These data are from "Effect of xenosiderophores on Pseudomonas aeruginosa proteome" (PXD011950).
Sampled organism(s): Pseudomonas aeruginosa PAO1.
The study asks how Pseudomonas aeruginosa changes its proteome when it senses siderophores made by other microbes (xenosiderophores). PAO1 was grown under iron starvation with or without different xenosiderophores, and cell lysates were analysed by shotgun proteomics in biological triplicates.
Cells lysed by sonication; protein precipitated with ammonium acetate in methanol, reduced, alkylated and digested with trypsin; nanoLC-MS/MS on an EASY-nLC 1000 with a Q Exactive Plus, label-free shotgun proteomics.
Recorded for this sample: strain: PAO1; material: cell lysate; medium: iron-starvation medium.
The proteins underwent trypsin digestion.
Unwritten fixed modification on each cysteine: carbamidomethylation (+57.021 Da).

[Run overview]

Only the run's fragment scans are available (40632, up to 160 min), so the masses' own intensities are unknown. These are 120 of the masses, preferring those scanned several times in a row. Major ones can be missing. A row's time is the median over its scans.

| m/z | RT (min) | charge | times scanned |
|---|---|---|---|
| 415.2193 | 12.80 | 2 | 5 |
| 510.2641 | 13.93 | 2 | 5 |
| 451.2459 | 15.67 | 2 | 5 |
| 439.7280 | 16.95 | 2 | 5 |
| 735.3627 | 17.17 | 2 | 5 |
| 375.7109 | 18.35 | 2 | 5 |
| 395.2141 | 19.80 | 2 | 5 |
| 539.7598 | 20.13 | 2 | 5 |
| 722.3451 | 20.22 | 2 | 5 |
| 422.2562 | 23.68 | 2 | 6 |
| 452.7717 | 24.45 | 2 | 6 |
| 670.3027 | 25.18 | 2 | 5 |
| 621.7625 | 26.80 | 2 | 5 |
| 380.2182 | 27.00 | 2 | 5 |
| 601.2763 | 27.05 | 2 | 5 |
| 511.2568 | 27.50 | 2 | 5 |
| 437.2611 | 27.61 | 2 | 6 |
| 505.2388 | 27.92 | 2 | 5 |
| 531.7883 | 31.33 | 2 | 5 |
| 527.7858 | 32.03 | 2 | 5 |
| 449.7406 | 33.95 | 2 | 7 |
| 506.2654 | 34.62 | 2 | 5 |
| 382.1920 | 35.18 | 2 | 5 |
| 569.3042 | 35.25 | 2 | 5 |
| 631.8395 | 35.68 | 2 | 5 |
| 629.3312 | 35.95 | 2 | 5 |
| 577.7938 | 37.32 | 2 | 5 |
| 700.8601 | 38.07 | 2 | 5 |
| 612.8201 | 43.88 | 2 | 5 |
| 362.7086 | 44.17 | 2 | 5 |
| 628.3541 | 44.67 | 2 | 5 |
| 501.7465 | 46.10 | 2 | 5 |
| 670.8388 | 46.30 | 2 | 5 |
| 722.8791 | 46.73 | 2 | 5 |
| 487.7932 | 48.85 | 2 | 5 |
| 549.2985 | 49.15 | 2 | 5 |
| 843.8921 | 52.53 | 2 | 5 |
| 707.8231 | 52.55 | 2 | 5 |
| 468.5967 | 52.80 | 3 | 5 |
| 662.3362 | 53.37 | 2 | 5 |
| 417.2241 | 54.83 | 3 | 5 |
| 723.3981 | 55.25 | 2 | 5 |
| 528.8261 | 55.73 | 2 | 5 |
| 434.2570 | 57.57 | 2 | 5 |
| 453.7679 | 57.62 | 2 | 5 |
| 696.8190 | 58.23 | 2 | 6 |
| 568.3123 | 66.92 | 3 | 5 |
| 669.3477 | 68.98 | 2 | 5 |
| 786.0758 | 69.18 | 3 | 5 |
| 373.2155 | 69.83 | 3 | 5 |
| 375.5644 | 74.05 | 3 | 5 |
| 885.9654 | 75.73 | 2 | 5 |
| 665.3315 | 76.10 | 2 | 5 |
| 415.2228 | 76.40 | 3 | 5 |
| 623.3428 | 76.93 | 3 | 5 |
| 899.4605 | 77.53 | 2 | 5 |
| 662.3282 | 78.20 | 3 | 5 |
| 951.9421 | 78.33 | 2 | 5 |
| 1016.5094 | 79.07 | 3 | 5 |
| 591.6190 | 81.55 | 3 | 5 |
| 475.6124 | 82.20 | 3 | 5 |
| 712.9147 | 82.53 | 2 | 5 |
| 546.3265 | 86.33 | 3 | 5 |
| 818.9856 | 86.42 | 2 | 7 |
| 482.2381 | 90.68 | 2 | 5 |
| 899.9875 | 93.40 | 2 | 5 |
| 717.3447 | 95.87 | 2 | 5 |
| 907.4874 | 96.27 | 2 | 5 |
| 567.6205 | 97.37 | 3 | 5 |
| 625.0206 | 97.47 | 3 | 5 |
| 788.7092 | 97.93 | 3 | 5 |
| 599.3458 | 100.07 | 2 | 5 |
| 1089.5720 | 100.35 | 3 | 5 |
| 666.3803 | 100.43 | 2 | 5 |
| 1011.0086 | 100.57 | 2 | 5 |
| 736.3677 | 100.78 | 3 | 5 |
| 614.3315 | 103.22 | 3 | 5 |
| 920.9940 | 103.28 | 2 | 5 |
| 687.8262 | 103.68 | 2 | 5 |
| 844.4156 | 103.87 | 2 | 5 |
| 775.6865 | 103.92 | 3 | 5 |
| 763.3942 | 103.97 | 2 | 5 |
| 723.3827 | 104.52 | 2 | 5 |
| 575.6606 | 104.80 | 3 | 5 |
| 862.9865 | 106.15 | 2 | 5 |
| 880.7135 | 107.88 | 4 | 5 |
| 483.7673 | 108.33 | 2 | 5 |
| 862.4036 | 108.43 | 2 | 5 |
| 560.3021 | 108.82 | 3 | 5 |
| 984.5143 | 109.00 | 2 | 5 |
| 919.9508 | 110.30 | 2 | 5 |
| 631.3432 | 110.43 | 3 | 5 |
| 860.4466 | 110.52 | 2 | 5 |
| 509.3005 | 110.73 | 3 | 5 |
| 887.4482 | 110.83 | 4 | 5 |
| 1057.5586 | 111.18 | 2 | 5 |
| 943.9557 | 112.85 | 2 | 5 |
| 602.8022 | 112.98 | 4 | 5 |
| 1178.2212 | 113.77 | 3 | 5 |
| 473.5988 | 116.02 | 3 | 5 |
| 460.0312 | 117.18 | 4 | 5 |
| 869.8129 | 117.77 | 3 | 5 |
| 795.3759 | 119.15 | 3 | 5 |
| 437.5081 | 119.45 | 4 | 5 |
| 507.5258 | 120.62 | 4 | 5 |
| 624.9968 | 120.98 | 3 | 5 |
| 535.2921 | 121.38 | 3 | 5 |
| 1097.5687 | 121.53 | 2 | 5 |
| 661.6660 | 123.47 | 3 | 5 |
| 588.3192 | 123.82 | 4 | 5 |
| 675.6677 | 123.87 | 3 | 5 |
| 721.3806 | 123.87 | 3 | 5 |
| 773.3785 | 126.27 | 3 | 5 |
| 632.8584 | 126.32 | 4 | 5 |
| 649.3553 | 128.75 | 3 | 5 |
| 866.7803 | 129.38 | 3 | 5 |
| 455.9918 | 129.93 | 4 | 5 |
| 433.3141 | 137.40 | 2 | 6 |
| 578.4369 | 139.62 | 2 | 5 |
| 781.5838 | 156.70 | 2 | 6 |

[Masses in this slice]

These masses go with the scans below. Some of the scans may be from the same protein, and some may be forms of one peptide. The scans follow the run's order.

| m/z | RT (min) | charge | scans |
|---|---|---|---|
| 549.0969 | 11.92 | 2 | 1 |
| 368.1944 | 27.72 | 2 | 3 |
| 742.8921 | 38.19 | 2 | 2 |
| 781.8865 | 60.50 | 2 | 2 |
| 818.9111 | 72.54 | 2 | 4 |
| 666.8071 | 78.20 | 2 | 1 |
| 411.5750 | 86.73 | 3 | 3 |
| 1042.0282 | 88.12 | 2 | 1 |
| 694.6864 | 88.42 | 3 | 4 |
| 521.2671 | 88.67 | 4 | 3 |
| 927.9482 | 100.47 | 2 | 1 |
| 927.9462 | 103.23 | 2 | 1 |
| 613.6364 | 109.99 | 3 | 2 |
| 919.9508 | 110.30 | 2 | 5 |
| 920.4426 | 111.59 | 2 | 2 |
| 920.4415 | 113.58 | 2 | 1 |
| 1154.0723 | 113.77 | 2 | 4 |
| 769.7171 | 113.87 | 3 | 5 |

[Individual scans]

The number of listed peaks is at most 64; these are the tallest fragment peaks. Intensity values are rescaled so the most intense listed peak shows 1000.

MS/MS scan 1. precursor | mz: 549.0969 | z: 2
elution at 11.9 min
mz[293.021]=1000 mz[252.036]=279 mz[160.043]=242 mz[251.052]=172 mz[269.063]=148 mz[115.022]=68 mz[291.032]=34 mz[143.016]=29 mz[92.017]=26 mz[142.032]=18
Peaks accounted for: none
Plausible peptides: no peptide assigned

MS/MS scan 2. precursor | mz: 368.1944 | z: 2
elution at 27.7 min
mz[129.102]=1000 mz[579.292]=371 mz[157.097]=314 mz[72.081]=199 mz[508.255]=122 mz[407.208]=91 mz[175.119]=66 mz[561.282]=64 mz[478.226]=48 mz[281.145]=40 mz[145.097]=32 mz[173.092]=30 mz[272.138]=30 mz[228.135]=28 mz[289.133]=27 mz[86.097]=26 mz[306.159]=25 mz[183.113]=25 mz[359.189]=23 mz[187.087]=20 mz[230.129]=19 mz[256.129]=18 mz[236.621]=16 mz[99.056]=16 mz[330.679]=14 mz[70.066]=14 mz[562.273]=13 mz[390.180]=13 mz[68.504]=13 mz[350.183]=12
Peaks accounted for:
ion	m/z
imm. V	72.081
a(2)	129.102
internal AT-CO	145.097
b(2)	157.097
internal AT	173.092
y(1)	175.119
b(3)	228.135
y(5)-H2O^2+	281.145
y(2)-NH3	289.133
y(2)	306.159
y(6)-H2O^2+	330.679
prec-H2O^2+	359.189
y(3)-NH3	390.180
y(3)	407.208
y(4)	508.255
y(5)-H2O	561.282
y(5)	579.292
Plausible peptides:
* GVATTMR (99%)

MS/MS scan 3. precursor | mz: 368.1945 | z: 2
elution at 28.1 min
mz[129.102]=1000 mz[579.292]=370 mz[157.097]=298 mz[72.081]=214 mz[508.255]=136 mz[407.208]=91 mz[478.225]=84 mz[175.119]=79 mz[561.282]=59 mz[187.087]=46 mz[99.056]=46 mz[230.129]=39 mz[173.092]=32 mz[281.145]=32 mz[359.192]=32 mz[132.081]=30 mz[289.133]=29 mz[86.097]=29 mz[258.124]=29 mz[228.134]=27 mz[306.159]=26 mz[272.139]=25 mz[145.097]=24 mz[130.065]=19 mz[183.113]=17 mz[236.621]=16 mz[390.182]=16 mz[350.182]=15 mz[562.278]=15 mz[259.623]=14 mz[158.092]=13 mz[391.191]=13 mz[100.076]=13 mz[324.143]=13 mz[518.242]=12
The same precursor as scan 2 and at about the same time. Shared peaks include scan 2's b(2), b(3), y(1), y(2), y(3), y(4) and y(5).
Peaks accounted for:
ion	m/z
imm. V	72.081
a(2)	129.102
internal AT-CO	145.097
b(2)	157.097
y(1)-NH3	158.092
internal AT	173.092
y(1)	175.119
b(3)	228.134
y(5)-H2O^2+	281.145
y(2)-NH3	289.133
y(2)	306.159
prec-H2O^2+	359.192
y(3)-NH3	390.182
y(3)	407.208
y(4)	508.255
y(5)-H2O	561.282
y(5)	579.292
Plausible peptides:
* GVATTMR (99%)

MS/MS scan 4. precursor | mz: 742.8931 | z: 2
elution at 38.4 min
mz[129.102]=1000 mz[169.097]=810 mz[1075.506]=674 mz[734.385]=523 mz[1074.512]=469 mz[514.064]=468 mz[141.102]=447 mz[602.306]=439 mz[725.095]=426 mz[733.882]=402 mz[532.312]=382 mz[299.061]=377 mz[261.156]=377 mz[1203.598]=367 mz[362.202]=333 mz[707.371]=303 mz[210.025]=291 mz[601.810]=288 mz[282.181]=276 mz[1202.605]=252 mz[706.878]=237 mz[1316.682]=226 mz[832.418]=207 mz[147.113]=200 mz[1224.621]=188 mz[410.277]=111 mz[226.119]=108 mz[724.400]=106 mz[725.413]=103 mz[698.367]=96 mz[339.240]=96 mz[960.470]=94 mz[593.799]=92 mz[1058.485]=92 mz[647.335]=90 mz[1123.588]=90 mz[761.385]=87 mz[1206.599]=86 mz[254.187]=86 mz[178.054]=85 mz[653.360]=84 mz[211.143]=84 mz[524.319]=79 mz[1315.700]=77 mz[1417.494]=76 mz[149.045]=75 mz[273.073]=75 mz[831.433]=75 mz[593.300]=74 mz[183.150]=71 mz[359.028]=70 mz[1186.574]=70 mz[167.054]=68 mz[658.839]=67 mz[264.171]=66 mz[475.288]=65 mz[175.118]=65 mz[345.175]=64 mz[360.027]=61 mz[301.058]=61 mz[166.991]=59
Peaks accounted for:
ion	m/z
y(1)-H2O	129.102
a(2)	141.102
y(1)	147.113
b(2)	169.097
internal PI-CO	183.150
internal PI	211.143
a(3)	254.187
y(2)	261.156
b(3)-H2O	264.171
b(3)	282.181
internal PIK	339.240
y(3)-NH3	345.175
y(3)	362.202
b(4)	410.277
y(4)	475.288
b(5)	524.319
y(5)	532.312
y(11)-H2O^2+	593.300
y(11)-H2O^2+ isotope	593.799
y(11)^2+	602.306
y(6)	647.335
b(6)	653.360
y(12)^2+	658.839
y(13)-H2O^2+	698.367
y(13)^2+	707.371
b(7)	724.400
prec-H2O^2+	733.882
prec-H2O^2+ isotope	734.385
y(7)	761.385
y(8)	832.418
y(10)-NH3	1058.485
y(10)	1075.506
y(11)-NH3	1186.574
y(11)	1203.598
b(12)	1224.621
y(12)	1316.682
Plausible peptides:
* APIKNEANN[+0.9840]GLTNK (98%)

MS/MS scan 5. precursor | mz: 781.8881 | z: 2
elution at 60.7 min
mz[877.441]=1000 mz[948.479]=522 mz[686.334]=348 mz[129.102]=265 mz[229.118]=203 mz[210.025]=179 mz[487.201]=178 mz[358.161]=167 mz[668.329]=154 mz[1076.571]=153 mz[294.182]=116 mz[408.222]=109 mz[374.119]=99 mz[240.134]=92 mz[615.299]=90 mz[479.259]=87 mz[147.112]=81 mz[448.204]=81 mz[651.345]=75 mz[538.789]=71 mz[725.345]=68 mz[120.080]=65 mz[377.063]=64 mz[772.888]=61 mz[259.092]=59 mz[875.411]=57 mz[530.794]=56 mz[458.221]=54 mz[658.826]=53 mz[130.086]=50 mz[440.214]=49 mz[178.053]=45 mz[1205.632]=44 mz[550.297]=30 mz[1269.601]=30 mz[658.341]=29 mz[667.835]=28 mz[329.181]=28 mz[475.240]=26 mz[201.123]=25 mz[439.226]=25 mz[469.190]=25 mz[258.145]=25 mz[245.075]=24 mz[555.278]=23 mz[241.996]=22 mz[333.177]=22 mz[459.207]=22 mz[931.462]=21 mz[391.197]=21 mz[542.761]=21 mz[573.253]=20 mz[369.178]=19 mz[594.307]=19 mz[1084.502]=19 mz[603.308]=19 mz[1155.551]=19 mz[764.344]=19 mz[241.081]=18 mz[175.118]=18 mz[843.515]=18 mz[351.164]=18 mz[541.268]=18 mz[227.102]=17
Peaks accounted for:
ion	m/z
imm. F	120.080
y(1)-H2O	129.102
y(1)-NH3	130.086
y(1)	147.112
a(2)	201.123
internal PE	227.102
b(2)	229.118
internal EK-H2O	240.134
internal EE-H2O	241.081
internal DE	245.075
internal EK	258.145
internal EE	259.092
y(2)	294.182
internal EKA	329.181
b(3)	358.161
internal DEE	374.119
y(3)-NH3	391.197
y(3)	408.222
y(8)^2+	439.226
b(8)-NH3^2+	448.204
internal EEKA	458.221
a(4)	459.207
b(4)-H2O	469.190
y(4)	479.259
b(4)	487.201
y(10)^2+	538.789
b(10)^2+	542.761
y(5)	550.297
y(11)-H2O^2+	594.307
y(11)^2+	603.308
b(5)	615.299
y(6)	651.345
a(6)	658.341
y(12)-H2O^2+	658.826
y(12)^2+	667.835
b(6)-H2O	668.329
b(6)	686.334
y(13)^2+	725.345
prec-H2O^2+	772.888
y(8)	877.441
y(9)-NH3	931.462
y(9)	948.479
y(10)	1076.571
b(10)	1084.502
b(11)	1155.551
b(12)	1269.601
Plausible peptides:
* LDEEKAPETAANFK (99%)

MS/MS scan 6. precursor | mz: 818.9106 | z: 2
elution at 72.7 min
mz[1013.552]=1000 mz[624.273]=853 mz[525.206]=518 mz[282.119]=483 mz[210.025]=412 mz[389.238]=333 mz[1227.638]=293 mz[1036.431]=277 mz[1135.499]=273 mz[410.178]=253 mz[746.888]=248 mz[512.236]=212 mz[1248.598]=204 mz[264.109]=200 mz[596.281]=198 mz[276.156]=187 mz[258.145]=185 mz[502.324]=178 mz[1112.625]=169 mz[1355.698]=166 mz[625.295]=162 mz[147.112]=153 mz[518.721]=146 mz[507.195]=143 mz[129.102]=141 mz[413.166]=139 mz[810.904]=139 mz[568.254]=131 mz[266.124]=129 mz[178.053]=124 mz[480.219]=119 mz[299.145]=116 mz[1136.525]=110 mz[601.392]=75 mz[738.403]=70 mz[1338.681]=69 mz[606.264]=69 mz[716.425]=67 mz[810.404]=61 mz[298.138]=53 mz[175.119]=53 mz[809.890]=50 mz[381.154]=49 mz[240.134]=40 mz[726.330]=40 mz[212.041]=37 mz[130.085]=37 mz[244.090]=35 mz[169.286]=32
Peaks accounted for:
ion	m/z
y(1)-H2O	129.102
y(1)-NH3	130.085
y(1)	147.112
y(2)-H2O	258.145
b(3)-H2O	264.109
internal HQ	266.124
y(2)	276.156
b(3)	282.119
internal PAE	298.138
internal HQD	381.154
y(3)	389.238
b(4)	410.178
internal PAED	413.166
internal HQDV	480.219
y(4)	502.324
b(5)-H2O	507.195
internal PAEDV	512.236
b(10)^2+	518.721
b(5)	525.206
b(11)^2+	568.254
a(6)	596.281
y(5)	601.392
b(6)-H2O	606.264
b(6)	624.273
y(6)	716.425
y(13)^2+	746.888
prec-NH3^2+	810.404
y(9)	1013.552
b(10)	1036.431
y(10)	1112.625
b(11)	1135.499
y(11)	1227.638
b(12)	1248.598
y(12)-NH3	1338.681
y(12)	1355.698
Plausible peptides:
* SGHQDVPAEDVIIEK (99%)

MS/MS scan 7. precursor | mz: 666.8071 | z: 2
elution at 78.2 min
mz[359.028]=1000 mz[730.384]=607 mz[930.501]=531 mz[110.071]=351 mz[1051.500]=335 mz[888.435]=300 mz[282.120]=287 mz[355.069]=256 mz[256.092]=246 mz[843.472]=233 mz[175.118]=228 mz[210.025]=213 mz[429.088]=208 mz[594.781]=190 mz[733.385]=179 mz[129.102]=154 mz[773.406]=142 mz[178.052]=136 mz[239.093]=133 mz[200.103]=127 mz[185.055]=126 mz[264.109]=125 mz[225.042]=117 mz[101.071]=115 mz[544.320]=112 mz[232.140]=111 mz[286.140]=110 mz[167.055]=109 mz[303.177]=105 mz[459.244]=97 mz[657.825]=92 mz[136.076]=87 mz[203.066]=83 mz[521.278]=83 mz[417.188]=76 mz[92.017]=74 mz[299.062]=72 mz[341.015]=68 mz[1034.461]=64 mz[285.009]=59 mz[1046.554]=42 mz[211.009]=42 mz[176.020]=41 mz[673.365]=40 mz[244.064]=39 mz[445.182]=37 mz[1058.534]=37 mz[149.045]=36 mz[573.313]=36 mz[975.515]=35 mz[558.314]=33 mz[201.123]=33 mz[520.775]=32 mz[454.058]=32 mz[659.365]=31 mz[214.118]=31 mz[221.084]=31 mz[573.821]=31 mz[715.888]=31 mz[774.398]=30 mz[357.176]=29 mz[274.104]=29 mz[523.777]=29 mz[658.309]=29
Peaks accounted for:
ion	m/z
imm. H	110.071
imm. Y	136.076
y(1)	175.118
b(3)-H2O	264.109
b(3)	282.120
a(4)	417.188
b(4)	445.182
y(3)	459.244
y(4)	558.314
y(9)^2+	594.781
y(5)	659.365
y(6)	773.406
y(7)	888.435
y(8)-NH3	1034.461
y(8)	1051.500
Plausible peptides:
* SGHYDNTVFHR (99%)
Probably co-isolated: DSAQSLGEQLAGR (2+, m/z 666.33): b(2) 203.066, y(2) 232.140, b(3) 274.104, y(3) 303.177, y(5) 544.320, y(6) 673.365, y(7) 730.384, y(8) 843.472, y(9) 930.501

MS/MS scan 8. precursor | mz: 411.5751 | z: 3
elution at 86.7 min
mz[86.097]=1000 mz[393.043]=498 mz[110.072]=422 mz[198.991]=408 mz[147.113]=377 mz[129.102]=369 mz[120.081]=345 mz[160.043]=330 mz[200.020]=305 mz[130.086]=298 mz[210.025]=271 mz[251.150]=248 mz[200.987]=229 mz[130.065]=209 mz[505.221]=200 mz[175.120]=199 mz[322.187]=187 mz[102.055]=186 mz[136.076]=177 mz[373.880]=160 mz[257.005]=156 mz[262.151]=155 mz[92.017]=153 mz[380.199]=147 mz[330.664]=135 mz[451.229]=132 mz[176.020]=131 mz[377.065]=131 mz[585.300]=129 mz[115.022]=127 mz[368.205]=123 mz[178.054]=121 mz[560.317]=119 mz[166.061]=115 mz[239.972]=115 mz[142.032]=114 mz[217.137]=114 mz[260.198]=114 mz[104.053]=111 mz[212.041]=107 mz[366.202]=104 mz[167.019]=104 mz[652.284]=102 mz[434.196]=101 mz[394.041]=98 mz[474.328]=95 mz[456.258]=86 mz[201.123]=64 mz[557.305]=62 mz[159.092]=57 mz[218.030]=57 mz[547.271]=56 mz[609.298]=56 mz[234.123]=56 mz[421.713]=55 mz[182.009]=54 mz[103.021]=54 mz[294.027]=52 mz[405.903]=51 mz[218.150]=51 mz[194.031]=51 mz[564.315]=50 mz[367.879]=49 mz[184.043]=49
Peaks accounted for:
ion	m/z
imm. L/I	86.097
imm. H	110.072
y(1)-H2O	129.102
y(1)-NH3	130.086
y(1)	147.113
b(2)	251.150
y(2)	260.198
b(6)^2+	330.664
y(10)^3+	373.880
b(7)^2+	380.199
prec-NH3^3+	405.903
y(4)	474.328
y(10)^2+	560.317
Plausible peptides:
* LHTNHGVITLK (99%)

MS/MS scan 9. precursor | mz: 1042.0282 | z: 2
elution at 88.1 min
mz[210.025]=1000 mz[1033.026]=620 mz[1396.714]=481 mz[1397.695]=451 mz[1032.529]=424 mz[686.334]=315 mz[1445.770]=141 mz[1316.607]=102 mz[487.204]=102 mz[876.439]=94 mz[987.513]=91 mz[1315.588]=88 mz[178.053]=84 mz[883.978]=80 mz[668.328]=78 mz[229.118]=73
Peaks accounted for:
ion	m/z
b(2)	229.118
b(4)	487.204
b(6)-H2O	668.328
b(6)	686.334
prec-H2O^2+	1032.529
prec-NH3^2+	1033.026
y(12)	1396.714
Plausible peptides:
* LDEEKAPETAANFKEYVK at M+1 (60%)

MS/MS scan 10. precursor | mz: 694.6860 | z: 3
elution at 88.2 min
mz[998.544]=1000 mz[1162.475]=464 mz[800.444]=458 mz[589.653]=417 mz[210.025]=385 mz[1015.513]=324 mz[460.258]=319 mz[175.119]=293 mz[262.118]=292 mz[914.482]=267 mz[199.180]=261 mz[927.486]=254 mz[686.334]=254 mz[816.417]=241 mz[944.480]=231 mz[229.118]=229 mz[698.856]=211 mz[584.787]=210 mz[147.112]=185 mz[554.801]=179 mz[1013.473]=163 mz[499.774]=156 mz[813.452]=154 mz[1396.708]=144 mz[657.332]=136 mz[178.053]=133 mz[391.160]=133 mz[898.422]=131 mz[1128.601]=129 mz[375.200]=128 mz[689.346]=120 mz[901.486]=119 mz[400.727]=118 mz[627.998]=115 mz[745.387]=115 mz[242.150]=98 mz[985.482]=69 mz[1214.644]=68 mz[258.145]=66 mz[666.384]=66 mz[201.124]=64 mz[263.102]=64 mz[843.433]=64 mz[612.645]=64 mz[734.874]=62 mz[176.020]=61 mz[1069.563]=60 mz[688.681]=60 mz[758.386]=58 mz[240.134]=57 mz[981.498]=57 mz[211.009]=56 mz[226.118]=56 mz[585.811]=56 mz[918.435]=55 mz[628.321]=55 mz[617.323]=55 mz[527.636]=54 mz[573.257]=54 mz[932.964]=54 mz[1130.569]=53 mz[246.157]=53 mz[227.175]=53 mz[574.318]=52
Relative to scan 5, the neutral mass is about 519.27 Da heavier. The peaks in common include that scan's b(2), b(6) and y(1). Shifted by that mass, divided by the ion's charge: that scan's y(2) to 813.452 (y(6) here), y(3) to 927.486 (y(7) here), y(5) to 1069.563 (y(9) here), y(8) to 1396.708 (y(12) here), y(8)^2+ to 698.856 (y(12)^2+ here).
Peaks accounted for:
ion	m/z
y(1)	147.112
a(2)	201.124
b(2)	229.118
y(8)^2+	499.774
y(10)^2+	585.811
y(5)	666.384
b(6)	686.334
prec-H2O^3+	688.681
y(12)^2+	698.856
y(6)	813.452
y(7)	927.486
y(8)-NH3	981.498
a(9)	985.482
b(9)	1013.473
y(9)	1069.563
y(12)	1396.708
Plausible peptides:
* LDEEKAPETAANFKEYVK (99%)

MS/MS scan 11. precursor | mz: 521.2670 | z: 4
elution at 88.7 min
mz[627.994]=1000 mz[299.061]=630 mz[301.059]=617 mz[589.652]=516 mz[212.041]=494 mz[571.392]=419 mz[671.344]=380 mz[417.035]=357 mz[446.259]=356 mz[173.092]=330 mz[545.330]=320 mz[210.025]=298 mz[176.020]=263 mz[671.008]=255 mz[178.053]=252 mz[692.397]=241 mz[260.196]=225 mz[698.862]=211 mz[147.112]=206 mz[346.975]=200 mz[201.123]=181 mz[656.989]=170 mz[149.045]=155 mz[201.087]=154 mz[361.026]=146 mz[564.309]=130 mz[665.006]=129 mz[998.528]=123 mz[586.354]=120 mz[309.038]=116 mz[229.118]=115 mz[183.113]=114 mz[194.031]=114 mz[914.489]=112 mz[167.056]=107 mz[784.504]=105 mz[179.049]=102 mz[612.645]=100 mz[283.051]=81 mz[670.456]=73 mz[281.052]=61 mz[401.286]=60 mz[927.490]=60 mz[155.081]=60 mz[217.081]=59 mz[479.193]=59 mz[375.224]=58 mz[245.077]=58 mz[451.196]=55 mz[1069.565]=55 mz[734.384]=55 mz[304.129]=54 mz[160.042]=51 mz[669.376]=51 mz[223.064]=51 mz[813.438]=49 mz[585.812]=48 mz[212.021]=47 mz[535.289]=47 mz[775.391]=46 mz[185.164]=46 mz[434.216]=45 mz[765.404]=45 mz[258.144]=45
The same neutral mass as scan 10, at another charge and at about the same time. Recurring here: that scan's b(2), y(1), y(7), y(9), y(10)^2+ and y(12)^2+.
Peaks accounted for:
ion	m/z
y(1)	147.112
a(2)	201.123
b(2)	229.118
y(9)^2+	535.289
y(10)^2+	585.812
y(17)^3+	656.989
y(12)^2+	698.862
y(13)^2+	734.384
y(7)	927.490
y(8)	998.528
y(9)	1069.565
Plausible peptides:
* LDEEKAPETAANFKEYVK (90%)

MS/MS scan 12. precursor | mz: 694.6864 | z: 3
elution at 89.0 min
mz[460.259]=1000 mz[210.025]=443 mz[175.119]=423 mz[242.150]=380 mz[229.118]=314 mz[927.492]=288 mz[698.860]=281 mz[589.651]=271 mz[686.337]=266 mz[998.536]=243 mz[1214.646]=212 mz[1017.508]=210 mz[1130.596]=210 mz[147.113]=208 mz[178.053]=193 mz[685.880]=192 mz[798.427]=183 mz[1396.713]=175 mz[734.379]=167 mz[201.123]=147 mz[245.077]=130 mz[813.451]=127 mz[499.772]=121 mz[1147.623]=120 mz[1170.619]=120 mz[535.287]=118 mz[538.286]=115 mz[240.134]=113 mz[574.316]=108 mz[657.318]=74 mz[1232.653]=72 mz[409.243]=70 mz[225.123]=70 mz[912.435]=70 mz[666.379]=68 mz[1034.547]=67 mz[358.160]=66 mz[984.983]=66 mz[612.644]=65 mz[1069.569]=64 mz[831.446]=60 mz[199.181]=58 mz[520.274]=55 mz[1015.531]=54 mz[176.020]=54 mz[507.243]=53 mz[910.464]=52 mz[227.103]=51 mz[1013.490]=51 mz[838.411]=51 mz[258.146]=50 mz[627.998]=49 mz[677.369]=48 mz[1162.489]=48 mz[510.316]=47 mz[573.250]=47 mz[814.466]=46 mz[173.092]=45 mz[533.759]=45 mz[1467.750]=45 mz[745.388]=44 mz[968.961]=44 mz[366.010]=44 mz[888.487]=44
Same precursor as scan 10. Shared peaks include that scan's y(1), y(5), y(6), y(7), y(8)^2+, y(9), y(12) and y(12)^2+.
Peaks accounted for:
ion	m/z
y(1)	147.113
internal TA	173.092
a(2)	201.123
internal PE	227.103
b(2)	229.118
internal EK-H2O	240.134
internal DE	245.077
internal EK	258.146
b(3)	358.160
y(3)	409.243
y(8)^2+	499.772
b(9)^2+	507.243
y(4)-H2O	520.274
b(10)-H2O^2+	533.759
y(9)^2+	535.287
y(4)	538.286
y(5)	666.379
b(6)	686.337
y(12)^2+	698.860
y(13)^2+	734.379
y(14)^2+	798.427
y(6)	813.451
y(7)-NH3	910.464
b(8)	912.435
y(7)	927.492
y(17)^2+	984.983
y(8)	998.536
b(9)	1013.490
y(9)	1069.569
y(10)	1170.619
y(12)	1396.713
y(13)	1467.750
Plausible peptides:
* LDEEKAPETAANFKEYVK (99%)

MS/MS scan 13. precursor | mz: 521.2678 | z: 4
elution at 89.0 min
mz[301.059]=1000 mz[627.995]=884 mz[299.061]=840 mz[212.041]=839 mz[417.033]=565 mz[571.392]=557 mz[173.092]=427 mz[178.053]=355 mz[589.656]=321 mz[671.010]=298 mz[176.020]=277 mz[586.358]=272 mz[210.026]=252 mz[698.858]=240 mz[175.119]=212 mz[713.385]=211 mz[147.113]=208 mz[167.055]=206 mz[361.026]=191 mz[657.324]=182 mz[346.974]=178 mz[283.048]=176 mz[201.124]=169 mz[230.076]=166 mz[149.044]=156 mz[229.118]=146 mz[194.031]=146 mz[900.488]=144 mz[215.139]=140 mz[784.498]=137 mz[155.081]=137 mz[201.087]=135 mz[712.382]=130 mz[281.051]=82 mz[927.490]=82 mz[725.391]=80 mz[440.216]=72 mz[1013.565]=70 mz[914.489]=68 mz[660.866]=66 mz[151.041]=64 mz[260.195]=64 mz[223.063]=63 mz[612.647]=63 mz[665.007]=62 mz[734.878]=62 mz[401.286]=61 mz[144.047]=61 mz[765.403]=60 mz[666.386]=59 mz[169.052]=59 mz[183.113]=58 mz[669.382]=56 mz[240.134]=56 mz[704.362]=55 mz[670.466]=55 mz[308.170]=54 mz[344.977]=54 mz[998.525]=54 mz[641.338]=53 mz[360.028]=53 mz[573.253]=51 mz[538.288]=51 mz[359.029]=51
Same precursor as scan 11 and at about the same time. Recurring here: that scan's b(2), y(1), y(7), y(8) and y(12)^2+.
Peaks accounted for:
ion	m/z
y(1)	147.113
a(2)	201.124
b(2)	229.118
y(4)	538.288
y(5)	666.386
y(12)^2+	698.858
y(7)	927.490
y(8)	998.525
Plausible peptides:
* LDEEKAPETAANFKEYVK (90%)

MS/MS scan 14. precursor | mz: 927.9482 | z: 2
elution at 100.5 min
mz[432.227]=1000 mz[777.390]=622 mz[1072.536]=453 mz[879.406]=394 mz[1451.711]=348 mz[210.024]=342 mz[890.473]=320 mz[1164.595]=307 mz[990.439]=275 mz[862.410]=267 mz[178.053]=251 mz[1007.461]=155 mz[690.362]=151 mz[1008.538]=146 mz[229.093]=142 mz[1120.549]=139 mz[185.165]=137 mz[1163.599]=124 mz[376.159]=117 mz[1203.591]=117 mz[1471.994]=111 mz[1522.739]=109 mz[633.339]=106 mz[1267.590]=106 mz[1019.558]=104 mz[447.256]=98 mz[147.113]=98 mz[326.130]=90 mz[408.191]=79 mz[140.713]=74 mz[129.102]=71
Peaks accounted for:
ion	m/z
y(1)-H2O	129.102
y(1)	147.113
a(2)	185.165
internal NN	229.093
internal NNF	376.159
y(4)	432.227
y(9)	879.406
y(10)-NH3	990.439
y(10)	1007.461
b(10)-H2O	1072.536
y(11)	1120.549
y(12)-CH4SO	1203.591
y(12)	1267.590
Plausible peptides:
* VINNFM[+15.9949]IQGGGFEPGMK (90%)

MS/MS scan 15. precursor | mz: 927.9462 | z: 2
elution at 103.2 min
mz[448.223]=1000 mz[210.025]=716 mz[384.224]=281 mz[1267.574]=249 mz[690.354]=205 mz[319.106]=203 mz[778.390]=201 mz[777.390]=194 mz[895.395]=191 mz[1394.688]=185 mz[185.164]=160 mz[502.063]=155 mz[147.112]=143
Peaks accounted for:
ion	m/z
y(1)	147.112
a(2)	185.164
y(4)-CH4SO	384.224
y(4)	448.223
y(9)	895.395
y(12)	1267.574
Plausible peptides:
* VINNFMIQGGGFEPGM[+15.9949]K (80%)
* VINNFMIQGGGFEP[+15.9949]GMK (5%)

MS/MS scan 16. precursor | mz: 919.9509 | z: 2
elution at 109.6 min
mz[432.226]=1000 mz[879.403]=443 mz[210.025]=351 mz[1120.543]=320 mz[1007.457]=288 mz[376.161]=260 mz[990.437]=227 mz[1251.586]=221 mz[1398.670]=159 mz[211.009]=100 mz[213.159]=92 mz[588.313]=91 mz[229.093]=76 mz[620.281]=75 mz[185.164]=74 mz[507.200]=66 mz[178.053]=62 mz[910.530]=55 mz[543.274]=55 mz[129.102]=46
Compared with scan 14, this peptide measures about 15.99 Da lighter. Shared peaks include that scan's y(4), y(9), y(10) and y(11). Shifted by that mass: that scan's y(12) to 1251.586.
Peaks accounted for:
ion	m/z
y(1)-H2O	129.102
a(2)	185.164
b(2)	213.159
internal NN	229.093
internal NNF	376.161
y(4)	432.226
internal NNFM	507.200
b(5)	588.313
y(9)	879.403
y(10)-NH3	990.437
y(10)	1007.457
y(11)	1120.543
y(12)	1251.586
y(13)	1398.670
Plausible peptides:
* VINNFMIQGGGFEPGMK (90%)

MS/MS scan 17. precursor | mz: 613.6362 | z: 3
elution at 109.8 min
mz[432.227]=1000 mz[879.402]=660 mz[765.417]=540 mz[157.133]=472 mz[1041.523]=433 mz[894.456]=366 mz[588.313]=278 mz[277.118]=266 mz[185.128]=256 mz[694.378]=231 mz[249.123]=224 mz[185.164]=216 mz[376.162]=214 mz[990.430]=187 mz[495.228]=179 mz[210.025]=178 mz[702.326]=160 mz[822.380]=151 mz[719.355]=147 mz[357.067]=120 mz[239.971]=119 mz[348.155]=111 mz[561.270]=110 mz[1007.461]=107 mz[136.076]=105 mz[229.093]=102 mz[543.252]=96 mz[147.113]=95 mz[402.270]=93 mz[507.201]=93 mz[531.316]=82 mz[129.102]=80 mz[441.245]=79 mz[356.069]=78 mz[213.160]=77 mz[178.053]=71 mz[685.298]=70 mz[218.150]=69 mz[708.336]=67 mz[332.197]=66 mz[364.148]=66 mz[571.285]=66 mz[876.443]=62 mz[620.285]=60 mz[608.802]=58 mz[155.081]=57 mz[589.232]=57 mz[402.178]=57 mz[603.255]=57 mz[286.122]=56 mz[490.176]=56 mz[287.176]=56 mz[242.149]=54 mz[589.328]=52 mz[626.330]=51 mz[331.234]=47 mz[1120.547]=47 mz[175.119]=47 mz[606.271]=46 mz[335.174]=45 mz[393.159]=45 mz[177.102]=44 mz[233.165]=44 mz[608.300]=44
Same neutral mass as scan 16, at another charge and at about the same time. Recurring here: that scan's b(2), b(5), y(4), y(9), y(10) and y(11).
Peaks accounted for:
ion	m/z
y(1)-H2O	129.102
y(1)	147.113
internal PG	155.081
a(2)	185.164
b(2)	213.160
internal NN	229.093
internal IQ	242.149
internal FE-CO	249.123
internal FE	277.118
internal PGM	286.122
y(3)	335.174
internal NNF	376.162
internal NFM	393.159
y(4)	432.227
b(4)	441.245
y(10)-H2O^2+	495.228
internal NNFM	507.201
y(5)	561.270
b(5)-NH3	571.285
b(5)	588.313
b(6)-NH3	702.326
y(6)	708.336
b(6)	719.355
y(8)	822.380
y(9)	879.402
y(10)-NH3	990.430
y(10)	1007.461
y(11)	1120.547
Plausible peptides:
* VINNFMIQGGGFEPGMK (99%)

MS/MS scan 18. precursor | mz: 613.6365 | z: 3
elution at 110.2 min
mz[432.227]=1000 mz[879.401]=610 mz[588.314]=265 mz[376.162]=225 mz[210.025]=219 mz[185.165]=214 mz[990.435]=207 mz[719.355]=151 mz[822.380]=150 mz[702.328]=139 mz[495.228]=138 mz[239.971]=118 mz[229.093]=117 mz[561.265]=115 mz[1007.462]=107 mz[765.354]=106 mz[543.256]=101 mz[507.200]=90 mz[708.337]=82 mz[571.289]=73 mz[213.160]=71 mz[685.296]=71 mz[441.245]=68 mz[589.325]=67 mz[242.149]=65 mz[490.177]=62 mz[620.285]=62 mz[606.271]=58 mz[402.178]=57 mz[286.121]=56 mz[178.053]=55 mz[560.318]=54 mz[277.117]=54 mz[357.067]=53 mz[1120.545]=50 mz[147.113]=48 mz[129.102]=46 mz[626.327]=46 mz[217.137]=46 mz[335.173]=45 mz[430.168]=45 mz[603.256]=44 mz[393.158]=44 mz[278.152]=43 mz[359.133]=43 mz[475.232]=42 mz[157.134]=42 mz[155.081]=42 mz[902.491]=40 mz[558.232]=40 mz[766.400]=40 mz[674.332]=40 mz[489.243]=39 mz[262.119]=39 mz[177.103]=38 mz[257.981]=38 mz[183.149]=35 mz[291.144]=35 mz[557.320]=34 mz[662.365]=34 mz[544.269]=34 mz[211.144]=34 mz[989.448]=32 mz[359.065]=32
Same neutral mass as scan 16, in a different charge state. Recurring here: scan 16's b(2), b(5), y(4), y(9), y(10) and y(11).
Peaks accounted for:
ion	m/z
y(1)-H2O	129.102
y(1)	147.113
internal PG	155.081
a(2)	185.165
b(2)	213.160
internal NN	229.093
internal IQ	242.149
internal NF	262.119
internal FE	277.117
y(2)	278.152
internal PGM	286.121
y(3)	335.173
internal NNF	376.162
internal NFM	393.158
y(4)	432.227
b(4)	441.245
internal INNF	489.243
y(10)-H2O^2+	495.228
internal NNFM	507.200
y(5)-H2O	543.256
a(5)	560.318
y(5)	561.265
b(5)-NH3	571.289
b(5)	588.314
b(6)-NH3	702.328
y(6)	708.337
b(6)	719.355
y(7)	765.354
y(8)	822.380
y(9)	879.401
y(10)-H2O	989.448
y(10)-NH3	990.435
y(10)	1007.462
y(11)	1120.545
Plausible peptides:
* VINNFMIQGGGFEPGMK (99%)

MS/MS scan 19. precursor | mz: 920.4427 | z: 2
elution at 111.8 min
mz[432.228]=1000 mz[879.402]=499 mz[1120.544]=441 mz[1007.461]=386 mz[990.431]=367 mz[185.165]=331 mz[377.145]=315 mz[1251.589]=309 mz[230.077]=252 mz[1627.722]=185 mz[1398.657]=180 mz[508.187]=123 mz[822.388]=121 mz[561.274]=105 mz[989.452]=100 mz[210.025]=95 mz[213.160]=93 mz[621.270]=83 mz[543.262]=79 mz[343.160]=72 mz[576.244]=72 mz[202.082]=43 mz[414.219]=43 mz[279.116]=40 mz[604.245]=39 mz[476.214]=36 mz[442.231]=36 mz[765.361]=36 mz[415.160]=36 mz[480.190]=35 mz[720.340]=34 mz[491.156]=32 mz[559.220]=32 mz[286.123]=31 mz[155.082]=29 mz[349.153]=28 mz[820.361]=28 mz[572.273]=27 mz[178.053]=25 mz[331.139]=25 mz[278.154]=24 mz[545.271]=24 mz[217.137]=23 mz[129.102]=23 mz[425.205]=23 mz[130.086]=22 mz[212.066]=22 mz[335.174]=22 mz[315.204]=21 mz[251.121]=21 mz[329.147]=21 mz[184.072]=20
Relative to scan 18, this peptide measures about 0.98 Da heavier. Recurring here: scan 18's y(3), y(4), y(5), y(7), y(8), y(9), y(10) and y(11). Moved by the same mass: that scan's b(4) to 442.231, b(6) to 720.340.
Peaks accounted for:
ion	m/z
y(1)-H2O	129.102
y(1)-NH3	130.086
internal PG	155.082
a(2)	185.165
internal N[+0.9840]N-CO	202.082
b(2)	213.160
internal N[+0.9840]N	230.077
internal FM-CO	251.121
y(2)	278.154
internal FM	279.116
internal PGM	286.123
y(3)	335.174
internal IN[+0.9840]N	343.160
internal N[+0.9840]NF	377.145
y(4)-H2O	414.219
b(4)-NH3	425.205
y(4)	432.228
b(4)	442.231
internal N[+0.9840]NFM	508.187
y(5)-H2O	543.262
y(5)	561.274
b(5)-NH3	572.273
b(6)	720.340
y(7)	765.361
y(8)	822.388
y(9)	879.402
y(10)-H2O	989.452
y(10)-NH3	990.431
y(10)	1007.461
y(11)	1120.544
y(12)	1251.589
y(13)	1398.657
y(15)	1627.722
Plausible peptides:
* VIN[+0.9840]NFMIQGGGFEPGMK (60%)
* VINN[+0.9840]FMIQGGGFEPGMK (35%)

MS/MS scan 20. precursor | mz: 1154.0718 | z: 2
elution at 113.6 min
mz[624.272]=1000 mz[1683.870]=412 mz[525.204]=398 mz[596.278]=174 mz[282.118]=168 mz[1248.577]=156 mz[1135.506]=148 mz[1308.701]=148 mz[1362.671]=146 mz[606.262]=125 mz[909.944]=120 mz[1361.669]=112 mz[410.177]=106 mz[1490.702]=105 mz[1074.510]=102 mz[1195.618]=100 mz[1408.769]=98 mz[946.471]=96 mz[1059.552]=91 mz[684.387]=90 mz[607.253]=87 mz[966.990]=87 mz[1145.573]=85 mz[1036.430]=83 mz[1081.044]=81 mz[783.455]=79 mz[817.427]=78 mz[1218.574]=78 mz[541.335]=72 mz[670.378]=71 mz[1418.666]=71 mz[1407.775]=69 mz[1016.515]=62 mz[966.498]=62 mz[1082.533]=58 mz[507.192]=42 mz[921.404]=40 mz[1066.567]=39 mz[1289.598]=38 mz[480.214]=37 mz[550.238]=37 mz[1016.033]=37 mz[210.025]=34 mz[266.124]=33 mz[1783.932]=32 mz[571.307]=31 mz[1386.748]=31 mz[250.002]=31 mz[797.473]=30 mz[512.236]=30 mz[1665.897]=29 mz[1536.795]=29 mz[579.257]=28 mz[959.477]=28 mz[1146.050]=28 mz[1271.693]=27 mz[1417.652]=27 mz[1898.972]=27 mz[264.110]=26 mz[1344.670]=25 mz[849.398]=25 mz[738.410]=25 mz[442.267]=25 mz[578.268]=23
Compared with scan 6, the neutral mass is about 670.32 Da heavier. The peaks in common include that scan's b(3), b(4), b(5), b(6), b(10), b(11) and b(12). Shifted by that mass: scan 6's y(1) to 817.427 (y(7) here), y(2) to 946.471 (y(8) here), y(3) to 1059.552 (y(9) here), y(5) to 1271.693 (y(11) here), y(6) to 1386.748 (y(12) here).
Peaks accounted for:
ion	m/z
b(3)-H2O	264.110
internal HQ	266.124
b(3)	282.118
b(4)	410.177
internal IEKA	442.267
b(5)-H2O	507.192
internal PAEDV	512.236
b(5)	525.204
a(6)	596.278
b(6)-H2O	606.262
b(6)-NH3	607.253
b(6)	624.272
y(7)	817.427
b(17)^2+	909.944
b(9)	921.404
y(8)	946.471
b(18)^2+	966.498
b(19)^2+	1016.033
b(10)	1036.430
y(9)	1059.552
b(11)	1135.506
b(12)	1248.577
y(11)	1271.693
b(13)	1361.669
b(13) isotope	1362.671
y(12)	1386.748
b(14)	1490.702
y(15)	1683.870
Plausible peptides:
* SGHQDVPAEDVIIEKAEIVEE (99%)

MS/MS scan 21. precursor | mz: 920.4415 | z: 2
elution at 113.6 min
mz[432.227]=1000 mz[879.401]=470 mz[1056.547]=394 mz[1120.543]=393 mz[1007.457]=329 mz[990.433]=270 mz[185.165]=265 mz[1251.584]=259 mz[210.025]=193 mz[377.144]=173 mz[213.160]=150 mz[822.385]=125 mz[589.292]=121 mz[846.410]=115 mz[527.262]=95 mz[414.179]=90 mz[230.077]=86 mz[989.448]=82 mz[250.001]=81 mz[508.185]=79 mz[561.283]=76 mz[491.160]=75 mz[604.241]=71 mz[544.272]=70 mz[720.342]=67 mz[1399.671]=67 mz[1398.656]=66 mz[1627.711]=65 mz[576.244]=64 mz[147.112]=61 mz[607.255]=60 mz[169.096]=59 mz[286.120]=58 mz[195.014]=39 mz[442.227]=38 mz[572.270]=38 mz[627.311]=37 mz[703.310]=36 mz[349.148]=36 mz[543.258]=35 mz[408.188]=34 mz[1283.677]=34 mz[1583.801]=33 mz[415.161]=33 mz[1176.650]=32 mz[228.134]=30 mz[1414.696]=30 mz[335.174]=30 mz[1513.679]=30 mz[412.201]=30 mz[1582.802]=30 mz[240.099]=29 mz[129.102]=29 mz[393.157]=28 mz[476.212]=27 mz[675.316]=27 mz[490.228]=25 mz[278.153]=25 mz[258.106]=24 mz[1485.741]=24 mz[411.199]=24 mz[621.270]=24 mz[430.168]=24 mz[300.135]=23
Compared with scan 18, the neutral mass is about 0.98 Da heavier. The peaks in common include that scan's y(1), y(2), y(3), y(4), y(8), y(9), y(10) and y(11). Shifted by that mass: that scan's b(4) to 442.227, b(5) to 589.292, b(6) to 720.342.
Peaks accounted for:
ion	m/z
y(1)-H2O	129.102
y(1)	147.112
a(2)	185.165
b(2)	213.160
internal IN	228.134
internal NN[+0.9840]	230.077
y(2)	278.153
internal PGM	286.120
y(3)	335.174
internal NN[+0.9840]F	377.144
internal EPGM	415.161
y(4)	432.227
b(4)	442.227
internal INN[+0.9840]F	490.228
internal NN[+0.9840]FM	508.185
y(5)-H2O	543.258
b(5)-NH3	572.270
b(5)	589.292
b(6)-NH3	703.310
b(6)	720.342
y(8)	822.385
y(9)	879.401
y(10)-H2O	989.448
y(10)-NH3	990.433
y(10)	1007.457
y(11)	1120.543
y(12)	1251.584
y(13)	1398.656
y(13) isotope	1399.671
y(14)	1513.679
y(15)	1627.711
Plausible peptides:
* VINN[+0.9840]FMIQGGGFEPGMK (80%)
* VIN[+0.9840]NFMIQGGGFEPGMK (15%)

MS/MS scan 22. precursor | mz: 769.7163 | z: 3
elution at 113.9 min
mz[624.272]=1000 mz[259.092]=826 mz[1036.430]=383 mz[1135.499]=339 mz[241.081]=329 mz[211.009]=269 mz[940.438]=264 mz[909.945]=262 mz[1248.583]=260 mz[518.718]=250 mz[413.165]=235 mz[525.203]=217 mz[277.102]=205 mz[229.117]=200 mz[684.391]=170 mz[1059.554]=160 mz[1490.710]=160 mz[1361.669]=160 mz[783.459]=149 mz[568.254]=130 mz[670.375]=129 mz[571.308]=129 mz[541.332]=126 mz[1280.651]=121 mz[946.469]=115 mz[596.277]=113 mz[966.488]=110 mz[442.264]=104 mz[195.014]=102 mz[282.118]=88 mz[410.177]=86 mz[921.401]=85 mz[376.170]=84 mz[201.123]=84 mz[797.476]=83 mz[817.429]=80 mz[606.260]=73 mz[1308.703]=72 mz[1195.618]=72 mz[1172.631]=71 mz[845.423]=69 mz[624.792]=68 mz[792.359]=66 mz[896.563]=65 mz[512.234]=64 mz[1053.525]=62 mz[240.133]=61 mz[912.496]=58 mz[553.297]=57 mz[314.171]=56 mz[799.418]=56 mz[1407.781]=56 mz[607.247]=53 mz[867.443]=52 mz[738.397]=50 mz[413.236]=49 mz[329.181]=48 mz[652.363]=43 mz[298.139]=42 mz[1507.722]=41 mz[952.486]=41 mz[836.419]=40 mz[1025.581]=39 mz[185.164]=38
The same neutral mass as scan 20, at another charge and at about the same time. The peaks in common include scan 20's b(12), b(13), b(14), b(17)^2+, b(18)^2+, y(7), y(8) and y(9).
Peaks accounted for:
ion	m/z
internal VE-CO	201.123
internal VE	229.117
y(2)-H2O	259.092
y(2)	277.102
b(3)	282.118
internal PAE	298.139
internal AEI	314.171
internal EKA	329.181
y(3)	376.170
b(4)	410.177
internal PAED	413.165
internal AEIV	413.236
internal IEKA	442.264
internal PAEDV	512.234
b(10)^2+	518.718
b(5)	525.203
b(11)^2+	568.254
a(6)	596.277
b(6)-H2O	606.260
b(6)-NH3	607.247
b(6)	624.272
b(12)^2+	624.792
b(8)	792.359
y(7)-H2O	799.418
y(7)	817.429
b(16)-H2O^2+	836.419
b(16)^2+	845.423
b(17)^2+	909.945
b(9)	921.401
y(8)	946.469
b(18)^2+	966.488
b(10)	1036.430
y(9)	1059.554
b(11)	1135.499
y(10)	1172.631
b(12)	1248.583
b(13)	1361.669
b(14)	1490.710
Plausible peptides:
* SGHQDVPAEDVIIEKAEIVEE (99%)

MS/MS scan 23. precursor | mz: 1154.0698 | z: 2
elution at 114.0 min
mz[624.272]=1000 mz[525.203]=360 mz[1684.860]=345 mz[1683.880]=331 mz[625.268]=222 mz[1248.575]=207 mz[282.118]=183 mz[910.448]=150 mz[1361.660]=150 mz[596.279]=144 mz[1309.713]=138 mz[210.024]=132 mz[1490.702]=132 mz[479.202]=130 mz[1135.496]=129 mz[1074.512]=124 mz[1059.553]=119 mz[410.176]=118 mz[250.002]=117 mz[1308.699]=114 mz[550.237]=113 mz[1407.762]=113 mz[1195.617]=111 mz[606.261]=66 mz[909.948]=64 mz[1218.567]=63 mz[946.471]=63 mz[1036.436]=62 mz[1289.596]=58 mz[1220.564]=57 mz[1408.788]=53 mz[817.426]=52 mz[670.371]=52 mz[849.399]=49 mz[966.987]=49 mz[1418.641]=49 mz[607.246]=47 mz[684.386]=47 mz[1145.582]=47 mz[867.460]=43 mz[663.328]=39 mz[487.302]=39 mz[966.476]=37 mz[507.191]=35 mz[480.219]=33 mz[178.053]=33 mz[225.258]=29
Same neutral mass as scan 22, at another charge and at about the same time. The peaks in common include that scan's b(12), b(13), b(14), b(17)^2+, b(18)^2+, y(7), y(8) and y(9).
Peaks accounted for:
ion	m/z
b(3)	282.118
b(4)	410.176
internal HQDV	480.219
b(5)-H2O	507.191
b(5)	525.203
a(6)	596.279
b(6)-H2O	606.261
b(6)-NH3	607.246
b(6)	624.272
y(7)	817.426
b(17)^2+	909.948
y(8)	946.471
b(18)^2+	966.476
b(18)^2+ isotope	966.987
b(10)	1036.436
y(9)	1059.553
b(11)	1135.496
b(12)	1248.575
b(13)	1361.660
b(14)	1490.702
y(15)	1683.880
Plausible peptides:
* SGHQDVPAEDVIIEKAEIVEE (99%)

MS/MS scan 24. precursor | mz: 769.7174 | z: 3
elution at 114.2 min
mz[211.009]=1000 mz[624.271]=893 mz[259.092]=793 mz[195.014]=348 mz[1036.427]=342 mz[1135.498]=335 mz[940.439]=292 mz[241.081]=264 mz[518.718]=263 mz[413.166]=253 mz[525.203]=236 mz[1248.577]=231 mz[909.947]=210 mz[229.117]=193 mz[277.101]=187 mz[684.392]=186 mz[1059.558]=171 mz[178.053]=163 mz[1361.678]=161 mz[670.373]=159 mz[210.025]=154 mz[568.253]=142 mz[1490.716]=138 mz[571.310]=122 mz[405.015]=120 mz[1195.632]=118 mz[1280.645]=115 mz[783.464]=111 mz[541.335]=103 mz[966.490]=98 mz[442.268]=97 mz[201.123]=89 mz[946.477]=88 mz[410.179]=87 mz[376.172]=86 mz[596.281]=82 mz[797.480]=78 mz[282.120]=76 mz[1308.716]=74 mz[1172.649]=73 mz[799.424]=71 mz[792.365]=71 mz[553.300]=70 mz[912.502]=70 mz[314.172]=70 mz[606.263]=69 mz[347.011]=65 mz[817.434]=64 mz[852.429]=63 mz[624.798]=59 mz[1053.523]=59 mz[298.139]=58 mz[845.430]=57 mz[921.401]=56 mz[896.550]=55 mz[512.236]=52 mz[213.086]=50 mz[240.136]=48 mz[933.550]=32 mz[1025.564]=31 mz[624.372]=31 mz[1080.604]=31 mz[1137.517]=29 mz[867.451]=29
The same neutral mass as scan 20, at another charge. The peaks in common include that scan's b(12), b(13), b(14), b(17)^2+, b(18)^2+, y(7), y(8) and y(9).
Peaks accounted for:
ion	m/z
internal VE-CO	201.123
internal VE	229.117
y(2)-H2O	259.092
y(2)	277.101
b(3)	282.120
internal PAE	298.139
internal AEI	314.172
y(3)	376.172
b(4)	410.179
internal PAED	413.166
internal IEKA	442.268
internal PAEDV	512.236
b(10)^2+	518.718
b(5)	525.203
b(11)^2+	568.253
a(6)	596.281
b(6)-H2O	606.263
b(6)	624.271
b(12)^2+	624.798
b(8)	792.365
y(7)-H2O	799.424
y(7)	817.434
b(16)^2+	845.430
b(17)^2+	909.947
b(9)	921.401
y(8)	946.477
b(18)^2+	966.490
b(10)	1036.427
y(9)	1059.558
b(11)	1135.498
y(10)	1172.649
b(12)	1248.577
b(13)	1361.678
b(14)	1490.716
Plausible peptides:
* SGHQDVPAEDVIIEKAEIVEE (99%)

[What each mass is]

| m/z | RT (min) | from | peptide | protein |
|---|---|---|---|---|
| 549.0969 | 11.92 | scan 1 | no label | - |
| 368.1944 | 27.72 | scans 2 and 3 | GVATTMR | ppiB |
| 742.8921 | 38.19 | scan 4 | APIKNEANN[+0.9840]GLTNK | ppiB |
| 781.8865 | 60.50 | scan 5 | LDEEKAPETAANFK | ppiB |
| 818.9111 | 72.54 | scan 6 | SGHQDVPAEDVIIEK | ppiB |
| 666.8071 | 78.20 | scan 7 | SGHYDNTVFHR | ppiB |
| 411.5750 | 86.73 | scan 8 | LHTNHGVITLK | ppiB |
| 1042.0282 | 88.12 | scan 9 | LDEEKAPETAANFKEYVK at M+1 (uncertain) | ppiB, if the peptide is right |
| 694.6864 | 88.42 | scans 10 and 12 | LDEEKAPETAANFKEYVK | ppiB |
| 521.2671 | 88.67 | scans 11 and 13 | LDEEKAPETAANFKEYVK | ppiB |
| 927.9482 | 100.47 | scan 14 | VINNFM[+15.9949]IQGGGFEPGMK | ppiB |
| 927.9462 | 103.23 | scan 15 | VINNFMIQGGGFEPGM[+15.9949]K (site uncertain) | ppiB |
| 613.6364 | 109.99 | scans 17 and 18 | VINNFMIQGGGFEPGMK | ppiB |
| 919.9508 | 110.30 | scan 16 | VINNFMIQGGGFEPGMK | ppiB |
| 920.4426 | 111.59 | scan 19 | VIN[+0.9840]NFMIQGGGFEPGMK (site uncertain) | ppiB |
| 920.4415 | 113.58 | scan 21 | VINN[+0.9840]FMIQGGGFEPGMK (site uncertain) | ppiB |
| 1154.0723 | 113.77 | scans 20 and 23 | SGHQDVPAEDVIIEKAEIVEE | ppiB |
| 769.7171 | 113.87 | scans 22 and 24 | SGHQDVPAEDVIIEKAEIVEE | ppiB |

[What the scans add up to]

- Scans 2, 3, 4, 5, 6, 7, 8, 10, 11, 12, 13, 14, 15, 16, 17, 18, 19, 20, 21, 22, 23 and 24: 9 peptides of Peptidyl-prolyl cis-trans isomerase (ppiB, Q9I2U9). These scans cover residues 4-60, 66-79 and 138-165 of its 165 residues. Scan 9 may belong here too.